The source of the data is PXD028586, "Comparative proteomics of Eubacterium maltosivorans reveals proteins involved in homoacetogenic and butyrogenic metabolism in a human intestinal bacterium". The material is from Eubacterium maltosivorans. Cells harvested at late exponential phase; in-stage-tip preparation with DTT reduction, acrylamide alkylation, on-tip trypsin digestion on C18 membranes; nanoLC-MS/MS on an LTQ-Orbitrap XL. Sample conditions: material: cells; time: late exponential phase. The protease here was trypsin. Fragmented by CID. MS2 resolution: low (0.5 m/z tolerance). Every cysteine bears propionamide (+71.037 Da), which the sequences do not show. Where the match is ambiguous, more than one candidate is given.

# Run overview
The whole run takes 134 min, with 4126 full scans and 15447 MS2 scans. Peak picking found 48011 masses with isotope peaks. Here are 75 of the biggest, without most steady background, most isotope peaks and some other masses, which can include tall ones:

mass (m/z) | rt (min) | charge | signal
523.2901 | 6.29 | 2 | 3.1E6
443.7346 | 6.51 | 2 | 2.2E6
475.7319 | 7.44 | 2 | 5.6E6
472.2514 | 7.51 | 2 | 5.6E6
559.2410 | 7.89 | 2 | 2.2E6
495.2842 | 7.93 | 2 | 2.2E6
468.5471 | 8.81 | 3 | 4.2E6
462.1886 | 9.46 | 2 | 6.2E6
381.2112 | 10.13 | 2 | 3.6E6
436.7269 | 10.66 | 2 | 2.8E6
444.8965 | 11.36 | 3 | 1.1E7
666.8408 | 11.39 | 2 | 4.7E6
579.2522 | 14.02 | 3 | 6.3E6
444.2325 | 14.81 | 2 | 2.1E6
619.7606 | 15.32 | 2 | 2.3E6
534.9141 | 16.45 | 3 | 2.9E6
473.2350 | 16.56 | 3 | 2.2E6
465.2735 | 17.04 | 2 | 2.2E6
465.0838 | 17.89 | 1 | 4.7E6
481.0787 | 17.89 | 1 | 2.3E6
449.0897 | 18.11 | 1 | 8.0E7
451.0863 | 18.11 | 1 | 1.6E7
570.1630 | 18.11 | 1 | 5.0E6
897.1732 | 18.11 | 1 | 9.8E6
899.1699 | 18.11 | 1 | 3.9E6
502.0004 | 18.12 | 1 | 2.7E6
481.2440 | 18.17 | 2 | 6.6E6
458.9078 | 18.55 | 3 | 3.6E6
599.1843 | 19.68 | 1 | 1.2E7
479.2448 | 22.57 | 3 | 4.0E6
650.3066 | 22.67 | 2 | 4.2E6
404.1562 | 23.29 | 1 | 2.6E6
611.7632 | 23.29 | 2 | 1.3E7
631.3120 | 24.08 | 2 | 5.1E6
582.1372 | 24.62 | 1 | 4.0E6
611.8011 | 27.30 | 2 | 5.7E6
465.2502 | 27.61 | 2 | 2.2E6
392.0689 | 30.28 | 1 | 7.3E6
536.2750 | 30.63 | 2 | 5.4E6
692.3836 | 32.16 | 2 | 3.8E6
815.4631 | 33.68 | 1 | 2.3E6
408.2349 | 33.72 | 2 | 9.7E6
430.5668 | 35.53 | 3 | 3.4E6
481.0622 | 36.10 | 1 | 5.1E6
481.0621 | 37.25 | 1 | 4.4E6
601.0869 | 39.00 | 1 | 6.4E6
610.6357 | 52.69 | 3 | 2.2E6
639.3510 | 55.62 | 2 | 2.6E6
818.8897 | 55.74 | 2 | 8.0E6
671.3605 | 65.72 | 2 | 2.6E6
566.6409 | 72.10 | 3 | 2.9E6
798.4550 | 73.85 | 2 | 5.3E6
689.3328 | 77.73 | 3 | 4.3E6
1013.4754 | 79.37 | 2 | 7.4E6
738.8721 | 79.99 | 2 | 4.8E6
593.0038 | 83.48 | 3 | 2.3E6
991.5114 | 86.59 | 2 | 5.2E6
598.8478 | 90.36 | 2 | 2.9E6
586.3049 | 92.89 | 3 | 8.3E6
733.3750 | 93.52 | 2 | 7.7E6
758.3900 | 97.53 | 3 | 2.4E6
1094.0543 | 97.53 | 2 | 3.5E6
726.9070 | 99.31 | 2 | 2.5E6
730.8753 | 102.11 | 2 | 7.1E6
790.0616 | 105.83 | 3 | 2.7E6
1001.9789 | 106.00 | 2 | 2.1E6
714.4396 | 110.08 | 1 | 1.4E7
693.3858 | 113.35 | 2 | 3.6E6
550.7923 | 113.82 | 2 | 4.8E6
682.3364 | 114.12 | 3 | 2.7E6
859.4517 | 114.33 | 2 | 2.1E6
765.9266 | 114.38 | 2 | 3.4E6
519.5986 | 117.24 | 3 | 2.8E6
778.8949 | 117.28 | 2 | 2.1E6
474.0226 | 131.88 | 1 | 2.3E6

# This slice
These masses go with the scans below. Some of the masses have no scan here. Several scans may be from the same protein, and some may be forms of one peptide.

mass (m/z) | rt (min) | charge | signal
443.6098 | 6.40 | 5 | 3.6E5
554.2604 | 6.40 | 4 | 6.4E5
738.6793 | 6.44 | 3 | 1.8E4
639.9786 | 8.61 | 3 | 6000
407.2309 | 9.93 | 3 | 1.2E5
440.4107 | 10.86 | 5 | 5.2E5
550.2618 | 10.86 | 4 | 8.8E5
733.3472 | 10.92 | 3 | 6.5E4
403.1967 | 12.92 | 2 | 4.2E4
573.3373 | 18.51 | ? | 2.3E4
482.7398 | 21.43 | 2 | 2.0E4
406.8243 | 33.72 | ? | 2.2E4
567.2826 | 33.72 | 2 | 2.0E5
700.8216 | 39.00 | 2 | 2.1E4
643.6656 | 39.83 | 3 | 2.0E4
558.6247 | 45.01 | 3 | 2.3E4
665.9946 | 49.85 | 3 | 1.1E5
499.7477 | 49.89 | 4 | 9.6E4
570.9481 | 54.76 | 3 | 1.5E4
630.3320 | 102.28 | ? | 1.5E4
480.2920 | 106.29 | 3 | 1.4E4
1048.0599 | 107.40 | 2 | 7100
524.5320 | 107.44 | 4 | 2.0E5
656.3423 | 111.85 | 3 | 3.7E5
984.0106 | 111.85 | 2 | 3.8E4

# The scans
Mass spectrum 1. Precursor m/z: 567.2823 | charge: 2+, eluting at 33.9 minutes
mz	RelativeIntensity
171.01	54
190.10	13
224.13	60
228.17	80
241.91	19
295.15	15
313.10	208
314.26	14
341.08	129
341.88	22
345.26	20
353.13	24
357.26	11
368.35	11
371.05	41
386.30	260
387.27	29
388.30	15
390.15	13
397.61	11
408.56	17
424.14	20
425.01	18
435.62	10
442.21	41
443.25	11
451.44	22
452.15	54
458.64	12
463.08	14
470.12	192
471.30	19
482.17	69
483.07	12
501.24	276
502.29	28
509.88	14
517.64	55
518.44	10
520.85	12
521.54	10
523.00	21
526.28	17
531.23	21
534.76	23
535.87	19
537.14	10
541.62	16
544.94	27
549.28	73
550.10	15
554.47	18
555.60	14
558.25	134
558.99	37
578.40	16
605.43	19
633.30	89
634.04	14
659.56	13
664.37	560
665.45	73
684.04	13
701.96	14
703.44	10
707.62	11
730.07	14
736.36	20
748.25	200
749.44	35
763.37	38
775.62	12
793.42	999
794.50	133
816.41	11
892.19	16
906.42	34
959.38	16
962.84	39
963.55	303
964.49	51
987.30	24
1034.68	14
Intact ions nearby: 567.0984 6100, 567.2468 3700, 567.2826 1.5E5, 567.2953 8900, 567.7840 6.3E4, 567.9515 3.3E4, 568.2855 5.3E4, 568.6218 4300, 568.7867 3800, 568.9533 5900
Peptide matches: {"VAGIEYDPNR": "99%"}
From: Large ribosomal subunit protein uL2 (rplB, A0A4V1GM18)
Interpreted peaks: 386.30 y3 +PNR, 501.24 y4 +D, 664.37 y5 +Y, 793.42 y6 +E, 906.42 y7 +I, 963.55 y8 +G, 482.17 y8(2+), 171.01 b2 +VA, 228.17 b3 +G, 341.08 b4 +I, 470.12 b5 +E, 633.30 b6 +Y, 748.25 b7 +D, 452.15 b5-18, 313.10 a4, 442.21 a5, 558.25 prec-18(2+), 387.27 y3+i, 471.30 b5+i, 502.29 y4+i, 665.45 y5+i, 749.44 b7+i, 794.50 y6+i, 964.49 y8+i

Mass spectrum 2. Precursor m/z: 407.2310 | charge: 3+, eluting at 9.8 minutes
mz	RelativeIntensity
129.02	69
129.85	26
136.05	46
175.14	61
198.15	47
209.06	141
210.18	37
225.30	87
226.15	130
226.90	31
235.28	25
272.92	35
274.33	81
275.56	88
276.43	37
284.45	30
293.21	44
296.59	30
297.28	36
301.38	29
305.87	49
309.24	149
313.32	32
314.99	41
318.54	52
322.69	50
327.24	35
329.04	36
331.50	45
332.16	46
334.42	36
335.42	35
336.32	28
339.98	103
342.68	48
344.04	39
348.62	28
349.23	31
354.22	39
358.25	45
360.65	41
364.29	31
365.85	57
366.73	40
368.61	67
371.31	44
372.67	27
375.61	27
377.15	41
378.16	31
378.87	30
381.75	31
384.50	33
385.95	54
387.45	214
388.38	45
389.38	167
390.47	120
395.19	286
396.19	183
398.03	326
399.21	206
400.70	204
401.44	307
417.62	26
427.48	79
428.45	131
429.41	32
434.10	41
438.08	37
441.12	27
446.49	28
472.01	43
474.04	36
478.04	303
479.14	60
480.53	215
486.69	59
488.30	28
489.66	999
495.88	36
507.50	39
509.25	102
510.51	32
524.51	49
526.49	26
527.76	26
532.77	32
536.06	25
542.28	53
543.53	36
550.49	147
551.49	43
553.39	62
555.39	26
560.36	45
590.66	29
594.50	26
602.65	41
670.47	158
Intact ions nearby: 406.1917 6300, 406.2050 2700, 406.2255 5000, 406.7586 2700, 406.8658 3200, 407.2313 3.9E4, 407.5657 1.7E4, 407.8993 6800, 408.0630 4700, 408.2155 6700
Peptide matches: {"NKPSDKYIVR": "99%"}
From: Large ribosomal subunit protein uL2 (rplB, A0A4V1GM18)
Interpreted peaks: 274.33 y2 +VR, 387.45 y3 +I, 550.49 y4 +Y, 339.98 y5(2+) +K, 489.66 y8(2+) +PSD, 670.47 b6, 480.53 y8-18(2+), 225.30 b2-18, 401.44 prec-18(3+), 388.38 y3+i, 551.49 y4+i

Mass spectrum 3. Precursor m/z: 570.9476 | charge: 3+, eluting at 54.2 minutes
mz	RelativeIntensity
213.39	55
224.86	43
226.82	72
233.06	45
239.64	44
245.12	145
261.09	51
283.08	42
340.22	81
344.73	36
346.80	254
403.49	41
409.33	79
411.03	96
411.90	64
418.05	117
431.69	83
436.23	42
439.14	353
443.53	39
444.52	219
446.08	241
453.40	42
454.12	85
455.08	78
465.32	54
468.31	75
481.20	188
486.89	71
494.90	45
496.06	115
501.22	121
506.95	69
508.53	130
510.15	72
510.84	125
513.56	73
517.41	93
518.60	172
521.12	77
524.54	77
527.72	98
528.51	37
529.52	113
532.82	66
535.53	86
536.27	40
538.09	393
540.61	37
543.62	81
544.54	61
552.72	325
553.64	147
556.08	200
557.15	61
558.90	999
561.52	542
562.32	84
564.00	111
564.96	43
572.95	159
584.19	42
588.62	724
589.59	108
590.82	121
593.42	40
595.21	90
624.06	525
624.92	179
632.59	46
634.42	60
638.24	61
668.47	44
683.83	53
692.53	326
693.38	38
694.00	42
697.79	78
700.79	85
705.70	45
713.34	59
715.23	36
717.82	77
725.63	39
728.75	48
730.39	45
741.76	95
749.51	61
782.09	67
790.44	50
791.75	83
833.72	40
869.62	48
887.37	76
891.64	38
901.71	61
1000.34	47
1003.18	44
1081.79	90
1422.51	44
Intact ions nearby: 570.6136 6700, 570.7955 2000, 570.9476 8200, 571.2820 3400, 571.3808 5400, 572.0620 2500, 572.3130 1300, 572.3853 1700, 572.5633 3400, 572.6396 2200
Peptide matches: {"EGNYATLRLPSGEM(+15.99)R at M+1": "98%"}
From: Large ribosomal subunit protein uL2 (rplB, A0A4V1GM18)
Interpreted peaks: 595.21 y5, 692.53 y6 +P, 346.80 y6(2+), 403.49 y7(2+) +L, 481.20 y8(2+) +R, 538.09 y9(2+) +L, 588.62 y10(2+) +T, 624.06 y11(2+) +A, 527.72 y14(3+) +GNY, 749.51 b7, 453.40 b8(2+) +R, 283.08 b3-18, 446.08 b4-18, 444.52 b8-18(2+), 501.22 b9-17(2+) or b9-18(2+), 693.38 y6+i

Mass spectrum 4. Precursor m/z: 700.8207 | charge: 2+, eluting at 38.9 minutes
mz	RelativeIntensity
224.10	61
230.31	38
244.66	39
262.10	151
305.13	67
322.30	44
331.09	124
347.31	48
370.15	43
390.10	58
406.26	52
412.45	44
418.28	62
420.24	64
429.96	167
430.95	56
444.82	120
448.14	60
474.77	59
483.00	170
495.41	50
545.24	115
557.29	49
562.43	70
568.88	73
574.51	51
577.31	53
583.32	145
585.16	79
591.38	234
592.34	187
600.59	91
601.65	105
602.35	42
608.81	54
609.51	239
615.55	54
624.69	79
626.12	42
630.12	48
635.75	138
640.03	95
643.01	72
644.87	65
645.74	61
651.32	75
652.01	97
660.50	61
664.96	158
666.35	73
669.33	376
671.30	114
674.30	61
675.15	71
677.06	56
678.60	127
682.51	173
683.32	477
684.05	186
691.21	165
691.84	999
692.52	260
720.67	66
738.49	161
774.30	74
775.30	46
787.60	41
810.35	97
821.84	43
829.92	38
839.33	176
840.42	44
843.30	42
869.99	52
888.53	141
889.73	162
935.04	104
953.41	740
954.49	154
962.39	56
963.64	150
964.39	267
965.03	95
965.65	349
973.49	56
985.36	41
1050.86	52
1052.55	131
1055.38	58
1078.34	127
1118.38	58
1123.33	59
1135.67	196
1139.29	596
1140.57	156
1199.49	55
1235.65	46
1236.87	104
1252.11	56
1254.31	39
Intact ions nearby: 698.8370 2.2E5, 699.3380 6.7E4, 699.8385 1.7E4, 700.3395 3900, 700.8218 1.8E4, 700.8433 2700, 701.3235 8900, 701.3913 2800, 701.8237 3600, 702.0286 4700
Peptide matches: {"NM(+15.99)SVNTFDEVTK": "99%"}
From: Large ribosomal subunit protein uL2 (rplB, A0A4V1GM18)
Interpreted peaks: 347.31 y3 +VTK, 591.38 y5 +DE, 738.49 y6 +F, 839.33 y7 +T, 953.41 y8 +N, 1052.55 y9 +V, 1139.29 y10 +S, 262.10 b2 +NM(+15.99), 448.14 b4 +SV, 810.35 b7 +NTF, 331.09 b3-18, 429.96 b4-18, 545.24 b5-17, 691.84 prec-18(2+), 430.95 b4-18+i, 840.42 y7+i, 954.49 y8+i

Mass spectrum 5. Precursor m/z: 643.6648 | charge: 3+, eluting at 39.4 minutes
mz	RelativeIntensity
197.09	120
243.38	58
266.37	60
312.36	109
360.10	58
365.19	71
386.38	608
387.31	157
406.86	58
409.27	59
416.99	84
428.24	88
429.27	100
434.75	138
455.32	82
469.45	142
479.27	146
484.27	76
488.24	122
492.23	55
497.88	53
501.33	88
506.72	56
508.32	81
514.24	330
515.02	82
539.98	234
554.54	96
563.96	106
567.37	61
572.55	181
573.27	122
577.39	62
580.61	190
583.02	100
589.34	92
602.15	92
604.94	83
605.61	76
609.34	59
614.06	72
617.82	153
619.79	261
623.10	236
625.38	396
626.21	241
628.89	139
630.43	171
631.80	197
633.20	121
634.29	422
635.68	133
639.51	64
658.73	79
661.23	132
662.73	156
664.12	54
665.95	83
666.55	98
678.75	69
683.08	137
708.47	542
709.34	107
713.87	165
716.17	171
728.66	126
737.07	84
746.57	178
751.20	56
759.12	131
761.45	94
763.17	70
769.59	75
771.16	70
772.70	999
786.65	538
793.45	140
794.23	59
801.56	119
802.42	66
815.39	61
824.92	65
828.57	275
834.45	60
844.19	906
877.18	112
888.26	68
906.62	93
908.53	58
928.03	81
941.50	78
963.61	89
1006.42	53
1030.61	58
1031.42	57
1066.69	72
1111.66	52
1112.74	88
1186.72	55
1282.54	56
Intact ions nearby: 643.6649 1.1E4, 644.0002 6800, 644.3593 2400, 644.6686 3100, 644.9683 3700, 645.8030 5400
Compared with scan 1, the neutral mass is about 795.42 Da heavier. The peaks in common include that scan's y3, y4, y5, y6, y7 and y8.
Peptide matches: {"NKDGVPGKVAGIEYDPNR": "99%"}
From: Large ribosomal subunit protein uL2 (rplB, A0A4V1GM18)
Interpreted peaks: 386.38 y3 +PNR, 501.33 y4 +D, 664.12 y5 +Y, 793.45 y6 +E, 906.62 y7 +I, 963.61 y8 +G, 567.37 y10(2+) +VA, 631.80 y11(2+) +K, 708.47 y13(2+) +PG, 786.65 y15(2+) +GV, 844.19 y16(2+) +D, 514.24 b5, 772.70 b15(2+), 387.31 y3+i

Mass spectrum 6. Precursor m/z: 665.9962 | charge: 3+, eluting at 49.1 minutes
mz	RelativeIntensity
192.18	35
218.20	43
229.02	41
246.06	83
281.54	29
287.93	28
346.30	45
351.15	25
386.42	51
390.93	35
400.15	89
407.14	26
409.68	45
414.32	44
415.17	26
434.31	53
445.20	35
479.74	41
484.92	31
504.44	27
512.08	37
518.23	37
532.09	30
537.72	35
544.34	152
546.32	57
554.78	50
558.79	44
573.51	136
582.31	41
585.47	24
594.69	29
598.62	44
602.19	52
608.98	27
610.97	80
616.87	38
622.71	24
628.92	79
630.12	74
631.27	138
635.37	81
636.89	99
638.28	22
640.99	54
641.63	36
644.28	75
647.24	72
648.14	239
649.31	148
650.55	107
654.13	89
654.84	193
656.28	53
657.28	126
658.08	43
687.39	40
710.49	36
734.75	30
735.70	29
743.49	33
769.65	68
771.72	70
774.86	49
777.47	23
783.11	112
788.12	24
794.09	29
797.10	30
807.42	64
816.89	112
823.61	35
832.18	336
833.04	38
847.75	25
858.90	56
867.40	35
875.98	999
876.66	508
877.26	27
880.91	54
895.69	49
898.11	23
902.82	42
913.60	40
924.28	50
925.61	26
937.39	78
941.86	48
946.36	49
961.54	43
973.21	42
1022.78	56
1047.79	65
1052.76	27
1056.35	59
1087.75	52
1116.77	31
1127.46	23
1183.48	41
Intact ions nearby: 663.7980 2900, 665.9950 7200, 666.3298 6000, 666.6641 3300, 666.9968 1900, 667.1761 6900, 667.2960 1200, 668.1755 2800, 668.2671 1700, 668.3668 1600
Peptide matches: {"NMSVNTFDEVTKKEPEK": "99%"}
From: Large ribosomal subunit protein uL2 (rplB, A0A4V1GM18)
Interpreted peaks: 544.34 y9(2+), 783.11 y13(2+), 832.18 y14(2+) +V, 875.98 y15(2+) +S, 246.06 b2 +NM, 546.32 b5 +SVN, 647.24 b6 +T

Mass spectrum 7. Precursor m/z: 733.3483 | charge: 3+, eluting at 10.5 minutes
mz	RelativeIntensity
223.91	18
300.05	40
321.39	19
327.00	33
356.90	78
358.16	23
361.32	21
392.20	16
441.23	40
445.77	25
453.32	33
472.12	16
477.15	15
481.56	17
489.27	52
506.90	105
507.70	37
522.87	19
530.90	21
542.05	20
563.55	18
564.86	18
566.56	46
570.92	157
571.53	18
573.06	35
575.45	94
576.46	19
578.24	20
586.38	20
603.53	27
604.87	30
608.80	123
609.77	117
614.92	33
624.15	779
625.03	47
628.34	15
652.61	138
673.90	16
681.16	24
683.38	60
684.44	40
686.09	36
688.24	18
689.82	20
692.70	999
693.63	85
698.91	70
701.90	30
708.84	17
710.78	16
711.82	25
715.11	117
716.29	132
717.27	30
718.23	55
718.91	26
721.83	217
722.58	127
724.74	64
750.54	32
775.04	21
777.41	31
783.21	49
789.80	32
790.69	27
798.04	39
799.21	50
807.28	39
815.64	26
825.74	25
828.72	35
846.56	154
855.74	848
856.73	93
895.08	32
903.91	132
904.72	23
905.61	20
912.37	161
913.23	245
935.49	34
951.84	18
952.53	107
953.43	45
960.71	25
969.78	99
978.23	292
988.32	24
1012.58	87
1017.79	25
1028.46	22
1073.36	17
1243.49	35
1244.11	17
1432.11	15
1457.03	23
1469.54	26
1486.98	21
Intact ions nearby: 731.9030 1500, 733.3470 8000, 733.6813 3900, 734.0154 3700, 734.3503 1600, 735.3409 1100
Peptide matches: {"GSVMNPNDHPHGGGEGRAPVGR": "90%"}
From: Large ribosomal subunit protein uL2 (rplB, A0A4V1GM18)
Interpreted peaks: 506.90 y11(2+), 575.45 y12(2+) +H, 624.15 y13(2+) +P, 692.70 y14(2+) +H, 855.74 y17(2+) +PND, 570.92 y17(3+), 912.37 y18(2+) +N, 608.80 y18(3+), 978.23 y19(2+) +M, 652.61 y19(3+), 489.27 b5, 952.53 b9, 1243.49 b12 +PHG, 846.56 y17-18(2+), 903.91 y18-17(2+) or y18-18(2+), 1012.58 y11 or b21(2+), 953.43 b9+i

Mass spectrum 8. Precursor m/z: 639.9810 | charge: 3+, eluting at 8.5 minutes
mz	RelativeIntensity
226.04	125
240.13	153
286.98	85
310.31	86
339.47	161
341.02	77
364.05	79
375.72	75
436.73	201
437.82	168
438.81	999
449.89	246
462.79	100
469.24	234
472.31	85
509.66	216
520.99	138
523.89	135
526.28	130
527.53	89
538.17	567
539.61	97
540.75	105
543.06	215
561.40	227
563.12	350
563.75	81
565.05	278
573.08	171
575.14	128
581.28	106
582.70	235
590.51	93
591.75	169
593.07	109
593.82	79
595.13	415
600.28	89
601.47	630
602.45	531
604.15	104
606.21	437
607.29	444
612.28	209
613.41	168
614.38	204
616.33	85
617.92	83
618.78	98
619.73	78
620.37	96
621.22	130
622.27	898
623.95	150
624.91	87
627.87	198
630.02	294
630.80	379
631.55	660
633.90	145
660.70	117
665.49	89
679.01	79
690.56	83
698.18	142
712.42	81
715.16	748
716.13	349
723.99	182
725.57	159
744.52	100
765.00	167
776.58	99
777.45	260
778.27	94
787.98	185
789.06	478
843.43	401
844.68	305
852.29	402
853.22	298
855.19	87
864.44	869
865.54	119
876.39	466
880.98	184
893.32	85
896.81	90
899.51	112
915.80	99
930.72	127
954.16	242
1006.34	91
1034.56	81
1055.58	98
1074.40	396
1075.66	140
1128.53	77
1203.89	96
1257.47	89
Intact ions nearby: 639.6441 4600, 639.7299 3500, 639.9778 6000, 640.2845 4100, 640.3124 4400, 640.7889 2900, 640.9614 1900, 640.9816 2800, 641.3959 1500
Peptide matches: {"VNEKEDKPLSSEEQER at M+1": "99%"}
From: Uncharacterized protein (CPZ25_000335, A0A4P9C5H6)
Interpreted peaks: 561.40 y4, 777.45 y6 +SE, 864.44 y7 +S, 1074.40 y9 +PL, 538.17 y9(2+), 723.99 y12(2+) +EDK, 787.98 y13(2+) +K, 852.29 y14(2+) +E, 600.28 b5, 843.43 b7 +DK, 527.53 b9(2+) +PL, 614.38 b11(2+) +SS, 679.01 b12(2+) +E, 633.90 prec-18(3+), 778.27 y6+i, 865.54 y7+i

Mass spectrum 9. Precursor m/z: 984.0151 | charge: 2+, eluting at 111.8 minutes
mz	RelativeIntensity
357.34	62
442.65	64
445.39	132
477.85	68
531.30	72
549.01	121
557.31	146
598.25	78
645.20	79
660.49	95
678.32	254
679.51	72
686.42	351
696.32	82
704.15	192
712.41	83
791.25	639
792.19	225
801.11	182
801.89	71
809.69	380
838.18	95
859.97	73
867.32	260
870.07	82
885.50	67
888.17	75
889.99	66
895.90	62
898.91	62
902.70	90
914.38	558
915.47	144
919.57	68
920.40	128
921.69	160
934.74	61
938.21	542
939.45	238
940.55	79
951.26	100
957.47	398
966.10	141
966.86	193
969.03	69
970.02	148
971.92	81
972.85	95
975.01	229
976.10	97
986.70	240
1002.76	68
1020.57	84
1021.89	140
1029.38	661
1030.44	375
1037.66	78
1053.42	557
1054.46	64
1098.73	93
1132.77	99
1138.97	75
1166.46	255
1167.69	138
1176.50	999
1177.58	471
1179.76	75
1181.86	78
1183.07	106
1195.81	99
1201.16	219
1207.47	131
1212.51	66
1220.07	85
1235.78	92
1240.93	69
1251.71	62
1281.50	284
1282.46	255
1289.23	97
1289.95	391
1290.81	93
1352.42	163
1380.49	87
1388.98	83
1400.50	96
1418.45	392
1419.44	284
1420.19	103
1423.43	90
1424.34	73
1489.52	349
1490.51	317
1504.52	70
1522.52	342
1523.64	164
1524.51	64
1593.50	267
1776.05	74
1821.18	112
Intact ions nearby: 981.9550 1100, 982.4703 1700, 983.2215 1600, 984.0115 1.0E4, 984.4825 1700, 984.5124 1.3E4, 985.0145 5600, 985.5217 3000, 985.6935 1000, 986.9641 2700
Peptide matches: {"SFDKAELFDLDAAVAQVK": "99%"}
From: Large ribosomal subunit protein uL1 (rplA, A0A4P9CC81)
Interpreted peaks: 445.39 y4, 686.42 y7 +AAV, 801.11 y8 +D, 914.38 y9 +L, 1029.38 y10 +D, 1176.50 y11 +F, 645.20 y12(2+) +L, 1418.45 y13 +E, 1489.52 y14 +A, 809.69 y15(2+) +K, 549.01 b5, 678.32 b6 +E, 791.25 b7 +L, 938.21 b8 +F, 1053.42 b9 +D, 1166.46 b10 +L, 1281.50 b11 +D, 1352.42 b12 +A, 1423.43 b13 +A, 712.41 b13(2+), 1522.52 b14 +V, 1593.50 b15 +A, 598.25 y6-17, 531.30 b5-18, 920.40 b8-18, 1504.52 b14-18, 975.01 prec-18(2+), 679.51 b6+i, 792.19 b7+i, 915.47 y9+i, 1030.44 y10+i, 1054.46 b9+i, 1177.58 y11+i, 1282.46 b11+i, 1419.44 y13+i, 1424.34 b13+i, 1490.51 y14+i, 1523.64 b14+i

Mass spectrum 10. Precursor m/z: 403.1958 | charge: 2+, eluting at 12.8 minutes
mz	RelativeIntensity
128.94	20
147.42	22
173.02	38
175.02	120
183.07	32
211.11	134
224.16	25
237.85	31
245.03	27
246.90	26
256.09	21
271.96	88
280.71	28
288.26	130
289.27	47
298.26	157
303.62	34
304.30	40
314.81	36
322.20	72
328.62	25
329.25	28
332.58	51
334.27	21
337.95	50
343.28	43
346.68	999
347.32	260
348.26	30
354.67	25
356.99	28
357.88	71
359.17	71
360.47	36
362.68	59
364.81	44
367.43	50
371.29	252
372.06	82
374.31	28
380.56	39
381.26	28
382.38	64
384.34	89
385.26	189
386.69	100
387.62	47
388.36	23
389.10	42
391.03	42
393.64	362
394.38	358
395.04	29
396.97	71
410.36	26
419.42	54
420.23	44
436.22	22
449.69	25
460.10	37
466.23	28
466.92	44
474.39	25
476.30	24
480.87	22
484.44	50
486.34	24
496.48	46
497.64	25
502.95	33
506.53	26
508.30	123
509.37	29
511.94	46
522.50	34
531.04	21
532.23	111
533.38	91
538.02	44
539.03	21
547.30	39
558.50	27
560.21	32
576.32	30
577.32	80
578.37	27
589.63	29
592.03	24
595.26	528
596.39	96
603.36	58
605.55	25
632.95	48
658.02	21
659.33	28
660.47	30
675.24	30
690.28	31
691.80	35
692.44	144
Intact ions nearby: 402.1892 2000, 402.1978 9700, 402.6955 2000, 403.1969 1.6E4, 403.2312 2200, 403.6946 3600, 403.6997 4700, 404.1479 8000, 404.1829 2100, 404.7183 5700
Peptide matches: {"LPSGEM(+15.99)R": "65%", "anything else": "35%"}
From: Large ribosomal subunit protein uL2 (rplB, A0A4V1GM18), if the peptide is right
Interpreted peaks: 175.02 y1 +R, 322.20 y2 +M(+15.99), 508.30 y4 +GE, 595.26 y5 +S, 692.44 y6 +P, 346.68 y6(2+), 211.11 b2 +LP, 298.26 b3 +S, 577.32 y5-18, 466.23 b5-18, 394.38 prec-18(2+), 509.37 y4+i, 578.37 y5-18+i, 596.39 y5+i

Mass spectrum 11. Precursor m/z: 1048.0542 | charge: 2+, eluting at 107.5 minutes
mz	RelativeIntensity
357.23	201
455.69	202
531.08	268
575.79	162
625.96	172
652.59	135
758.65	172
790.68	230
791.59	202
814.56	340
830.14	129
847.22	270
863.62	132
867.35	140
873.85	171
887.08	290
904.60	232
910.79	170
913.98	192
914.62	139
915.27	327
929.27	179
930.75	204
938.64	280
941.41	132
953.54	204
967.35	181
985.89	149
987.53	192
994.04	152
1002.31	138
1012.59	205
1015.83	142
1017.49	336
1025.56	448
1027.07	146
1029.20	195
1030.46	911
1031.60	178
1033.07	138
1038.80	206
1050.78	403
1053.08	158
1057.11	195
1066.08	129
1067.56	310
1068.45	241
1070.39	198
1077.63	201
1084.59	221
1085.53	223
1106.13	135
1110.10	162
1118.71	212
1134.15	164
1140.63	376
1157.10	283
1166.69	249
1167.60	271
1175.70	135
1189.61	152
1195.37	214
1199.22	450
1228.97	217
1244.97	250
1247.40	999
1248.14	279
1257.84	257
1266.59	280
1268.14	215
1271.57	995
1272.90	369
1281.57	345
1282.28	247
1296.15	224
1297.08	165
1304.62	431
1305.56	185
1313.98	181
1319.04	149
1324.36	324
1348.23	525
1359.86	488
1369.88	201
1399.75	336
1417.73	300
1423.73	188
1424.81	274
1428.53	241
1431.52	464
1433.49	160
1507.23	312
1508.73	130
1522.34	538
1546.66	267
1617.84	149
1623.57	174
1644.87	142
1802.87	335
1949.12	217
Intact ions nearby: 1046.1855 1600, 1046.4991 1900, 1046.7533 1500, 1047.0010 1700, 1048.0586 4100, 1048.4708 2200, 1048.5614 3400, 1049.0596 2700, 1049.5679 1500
Against scan 9, this peptide measures about 128.08 Da heavier. Recurring here: that scan's b11 and b13. Shifted by that mass: scan 9's y7 to 814.56 (y8 here), y11 to 1304.62 (y12 here), y13 to 1546.66 (y14 here), y14 to 1617.84 (y15 here).
Peptide matches: {"SFDKAELFDLDAAVAQVKK": "99%"}
From: Large ribosomal subunit protein uL1 (rplA, A0A4P9CC81)
Interpreted peaks: 814.56 y8, 1304.62 y12, 1417.73 y13 +L, 1546.66 y14 +E, 1617.84 y15 +A, 1281.57 b11, 1423.73 b13 +AA, 357.23 y3-17, 1025.56 y10-17, 1802.87 b17-18, 1305.56 y12+i

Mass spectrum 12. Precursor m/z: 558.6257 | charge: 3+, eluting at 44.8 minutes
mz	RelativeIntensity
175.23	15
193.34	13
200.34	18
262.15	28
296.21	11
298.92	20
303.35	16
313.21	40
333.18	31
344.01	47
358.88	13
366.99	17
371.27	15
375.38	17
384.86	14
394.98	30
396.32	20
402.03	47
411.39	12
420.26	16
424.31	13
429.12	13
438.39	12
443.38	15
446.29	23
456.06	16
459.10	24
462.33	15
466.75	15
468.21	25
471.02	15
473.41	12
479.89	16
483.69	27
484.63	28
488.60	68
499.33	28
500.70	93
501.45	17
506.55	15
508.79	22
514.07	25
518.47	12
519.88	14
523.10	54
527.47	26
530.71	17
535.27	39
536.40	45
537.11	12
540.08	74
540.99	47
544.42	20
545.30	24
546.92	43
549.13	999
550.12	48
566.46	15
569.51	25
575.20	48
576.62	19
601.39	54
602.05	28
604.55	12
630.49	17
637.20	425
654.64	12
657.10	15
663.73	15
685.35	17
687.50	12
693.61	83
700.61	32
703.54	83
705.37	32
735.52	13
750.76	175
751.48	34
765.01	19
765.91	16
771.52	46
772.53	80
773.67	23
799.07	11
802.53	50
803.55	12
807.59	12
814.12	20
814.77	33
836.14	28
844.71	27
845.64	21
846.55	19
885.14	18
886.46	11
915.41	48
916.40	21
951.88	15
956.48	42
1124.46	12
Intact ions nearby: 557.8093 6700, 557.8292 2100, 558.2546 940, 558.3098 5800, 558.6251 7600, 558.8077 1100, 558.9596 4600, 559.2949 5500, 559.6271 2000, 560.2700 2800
Peptide matches: {"SSNIALIHYADGEKR": "99%"}
From: Large ribosomal subunit protein uL2 (rplB, A0A4V1GM18)
Interpreted peaks: 601.39 y10(2+), 637.20 y11(2+) +A, 693.61 y12(2+) +I, 750.76 y13(2+) or b14(2+)

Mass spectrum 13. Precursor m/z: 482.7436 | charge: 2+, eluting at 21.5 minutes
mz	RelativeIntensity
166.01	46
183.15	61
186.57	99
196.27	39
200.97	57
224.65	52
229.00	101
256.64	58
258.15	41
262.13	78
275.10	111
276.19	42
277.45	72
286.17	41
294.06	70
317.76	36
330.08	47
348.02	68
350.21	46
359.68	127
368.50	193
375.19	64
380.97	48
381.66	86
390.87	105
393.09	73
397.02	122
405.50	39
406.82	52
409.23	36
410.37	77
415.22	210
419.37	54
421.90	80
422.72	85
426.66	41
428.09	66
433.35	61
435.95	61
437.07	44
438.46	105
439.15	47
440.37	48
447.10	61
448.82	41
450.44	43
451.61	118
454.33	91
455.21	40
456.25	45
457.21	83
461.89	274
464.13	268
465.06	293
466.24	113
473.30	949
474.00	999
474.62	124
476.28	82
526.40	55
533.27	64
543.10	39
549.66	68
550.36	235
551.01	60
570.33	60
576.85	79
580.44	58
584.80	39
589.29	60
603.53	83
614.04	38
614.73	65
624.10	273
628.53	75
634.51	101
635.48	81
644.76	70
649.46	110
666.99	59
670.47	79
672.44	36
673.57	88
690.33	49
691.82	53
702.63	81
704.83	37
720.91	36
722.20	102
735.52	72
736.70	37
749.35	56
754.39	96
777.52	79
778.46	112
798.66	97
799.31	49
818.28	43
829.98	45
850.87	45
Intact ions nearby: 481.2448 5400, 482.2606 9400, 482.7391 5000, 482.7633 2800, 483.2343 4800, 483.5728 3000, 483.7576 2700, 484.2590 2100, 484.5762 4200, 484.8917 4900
Peptide matches: {"ADEVQFGAK": "90%"}
From: Uncharacterized protein (CPZ25_000335, A0A4P9C5H6)
Interpreted peaks: 275.10 y3 +GAK, 550.36 y5 +QF, 649.46 y6 +V, 778.46 y7 +E, 415.22 b4, 690.33 b6 +QF, 258.15 y3-17, 533.27 y5-17, 672.44 b6-18, 474.00 prec-18(2+)

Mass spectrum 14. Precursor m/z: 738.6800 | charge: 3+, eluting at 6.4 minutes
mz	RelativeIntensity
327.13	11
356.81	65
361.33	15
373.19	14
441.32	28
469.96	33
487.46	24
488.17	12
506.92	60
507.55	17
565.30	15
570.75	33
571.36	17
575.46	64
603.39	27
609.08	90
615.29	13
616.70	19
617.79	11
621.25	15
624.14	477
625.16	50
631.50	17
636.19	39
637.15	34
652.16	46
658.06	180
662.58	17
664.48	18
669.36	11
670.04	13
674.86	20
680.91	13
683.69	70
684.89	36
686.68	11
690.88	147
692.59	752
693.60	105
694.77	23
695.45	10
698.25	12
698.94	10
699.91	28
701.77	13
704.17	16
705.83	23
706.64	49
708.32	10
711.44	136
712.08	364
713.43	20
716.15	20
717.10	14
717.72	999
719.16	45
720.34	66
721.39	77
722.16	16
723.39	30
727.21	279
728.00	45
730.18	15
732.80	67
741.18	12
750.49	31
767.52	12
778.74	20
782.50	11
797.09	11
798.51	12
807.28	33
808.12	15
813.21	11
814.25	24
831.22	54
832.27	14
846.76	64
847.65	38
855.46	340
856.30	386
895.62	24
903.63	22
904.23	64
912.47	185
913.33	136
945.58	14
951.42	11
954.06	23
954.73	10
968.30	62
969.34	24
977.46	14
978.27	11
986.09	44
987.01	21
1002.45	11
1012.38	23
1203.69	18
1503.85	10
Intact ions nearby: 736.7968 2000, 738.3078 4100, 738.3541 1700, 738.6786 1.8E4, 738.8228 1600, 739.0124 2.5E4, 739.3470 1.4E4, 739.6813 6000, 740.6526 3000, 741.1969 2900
Against scan 7, the neutral mass is about 16.00 Da heavier. The peaks in common include scan 7's y11(2+), y12(2+), y13(2+), y14(2+), y17(2+), y18(2+) and y18(3+). Moved by the same mass, divided by the ion's charge: that scan's b9 to 968.30, y19(2+) to 986.09.
Peptide matches: {"GSVM(+15.99)NPNDHPHGGGEGRAPVGR": "90%"}
From: Large ribosomal subunit protein uL2 (rplB, A0A4V1GM18)
Interpreted peaks: 712.08 y7, 356.81 y7(2+), 1012.38 y11, 506.92 y11(2+), 575.46 y12(2+) +H, 624.14 y13(2+) +P, 692.59 y14(2+) +H, 855.46 y17(2+) +PND, 912.47 y18(2+) +N, 609.08 y18(3+), 986.09 y19(2+) +M(+15.99), 690.88 y20(3+) +V, 716.15 b7, 831.22 b8 +D, 968.30 b9 +H, 814.25 b8-17, 732.80 prec-18(3+), 832.27 b8+i, 969.34 b9+i

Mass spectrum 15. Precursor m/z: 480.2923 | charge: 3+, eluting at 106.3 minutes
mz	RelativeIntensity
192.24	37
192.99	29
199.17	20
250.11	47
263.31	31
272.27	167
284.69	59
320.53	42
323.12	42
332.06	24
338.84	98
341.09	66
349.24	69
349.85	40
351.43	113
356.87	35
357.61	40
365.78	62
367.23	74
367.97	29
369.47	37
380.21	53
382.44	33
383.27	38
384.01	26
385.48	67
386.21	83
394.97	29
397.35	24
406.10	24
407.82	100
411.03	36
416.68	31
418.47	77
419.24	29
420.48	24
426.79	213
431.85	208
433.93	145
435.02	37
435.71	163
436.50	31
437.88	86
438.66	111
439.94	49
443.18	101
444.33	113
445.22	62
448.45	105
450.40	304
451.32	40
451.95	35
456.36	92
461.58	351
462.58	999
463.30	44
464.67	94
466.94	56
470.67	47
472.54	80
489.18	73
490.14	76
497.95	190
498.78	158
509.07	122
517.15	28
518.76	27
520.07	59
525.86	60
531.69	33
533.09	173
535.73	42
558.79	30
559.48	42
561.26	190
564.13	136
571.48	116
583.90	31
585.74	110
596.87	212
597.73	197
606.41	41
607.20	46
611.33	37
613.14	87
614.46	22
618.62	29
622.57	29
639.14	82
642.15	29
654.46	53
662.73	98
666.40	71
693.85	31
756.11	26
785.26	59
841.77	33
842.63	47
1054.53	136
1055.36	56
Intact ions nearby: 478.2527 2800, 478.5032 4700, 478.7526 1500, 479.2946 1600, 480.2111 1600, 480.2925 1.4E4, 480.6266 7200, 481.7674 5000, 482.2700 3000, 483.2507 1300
Peptide matches: {"ILDIATGTGVLIPR": "90%"}
From: Class I SAM-dependent methyltransferase (CPZ25_012710, A0A4V1GM59)
Interpreted peaks: 272.27 y2 +PR, 385.48 y3 +I, 842.63 b9, 1054.53 b11 +VL, 448.45 y9-18(2+), 462.58 b10-18(2+), 1055.36 b11+i

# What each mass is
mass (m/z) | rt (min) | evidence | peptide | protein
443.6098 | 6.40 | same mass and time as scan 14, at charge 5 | GSVM(+15.99)NPNDHPHGGGEGRAPVGR | rplB
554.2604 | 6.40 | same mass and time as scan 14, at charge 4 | GSVM(+15.99)NPNDHPHGGGEGRAPVGR | rplB
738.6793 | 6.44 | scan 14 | GSVM(+15.99)NPNDHPHGGGEGRAPVGR | rplB
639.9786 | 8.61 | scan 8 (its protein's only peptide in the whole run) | VNEKEDKPLSSEEQER at M+1 | Uncharacterized protein (A0A4P9C5H6) (rests on one peptide)
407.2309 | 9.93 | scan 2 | NKPSDKYIVR | rplB
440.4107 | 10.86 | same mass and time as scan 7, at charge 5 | GSVMNPNDHPHGGGEGRAPVGR | rplB
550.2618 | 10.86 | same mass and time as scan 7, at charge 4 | GSVMNPNDHPHGGGEGRAPVGR | rplB
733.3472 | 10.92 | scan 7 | GSVMNPNDHPHGGGEGRAPVGR | rplB
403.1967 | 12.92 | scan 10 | LPSGEM(+15.99)R (uncertain) | rplB, if the peptide is right
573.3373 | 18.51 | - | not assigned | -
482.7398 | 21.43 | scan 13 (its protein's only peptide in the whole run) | ADEVQFGAK | Uncharacterized protein (A0A4P9C5H6) (rests on one peptide)
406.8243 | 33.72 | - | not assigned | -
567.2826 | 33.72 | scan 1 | VAGIEYDPNR | rplB
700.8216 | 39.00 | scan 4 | NM(+15.99)SVNTFDEVTK | rplB
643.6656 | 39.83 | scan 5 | NKDGVPGKVAGIEYDPNR | rplB
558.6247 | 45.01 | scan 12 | SSNIALIHYADGEKR | rplB
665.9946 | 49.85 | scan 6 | NMSVNTFDEVTKKEPEK | rplB
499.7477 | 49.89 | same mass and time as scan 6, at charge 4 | NMSVNTFDEVTKKEPEK | rplB
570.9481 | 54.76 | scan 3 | EGNYATLRLPSGEM(+15.99)R at M+1 | rplB
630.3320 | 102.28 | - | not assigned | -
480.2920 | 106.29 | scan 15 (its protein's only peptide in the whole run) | ILDIATGTGVLIPR | Class I SAM-dependent methyltransferase (A0A4V1GM59) (rests on one peptide)
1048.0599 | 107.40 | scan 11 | SFDKAELFDLDAAVAQVKK | rplA
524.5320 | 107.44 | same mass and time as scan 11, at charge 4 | SFDKAELFDLDAAVAQVKK | rplA
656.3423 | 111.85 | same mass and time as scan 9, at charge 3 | SFDKAELFDLDAAVAQVK | rplA
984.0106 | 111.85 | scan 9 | SFDKAELFDLDAAVAQVK | rplA

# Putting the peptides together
- Scans 1, 2, 3, 4, 5, 6, 7, 12 and 14: 8 peptides of Large ribosomal subunit protein uL2 (rplB, A0A4V1GM18). These scans cover residues 15-31, 70-102, 168-182, 222-243 and 263-272 of its 277 residues. Scan 10 may belong here too.
- Scans 8 and 13: 2 peptides of Uncharacterized protein (CPZ25_000335, A0A4P9C5H6). These scans cover residues 43-67 of its 70 residues.
- Scans 9 and 11: 2 peptides of Large ribosomal subunit protein uL1 (rplA, A0A4P9CC81). These scans cover residues 13-31 of its 229 residues.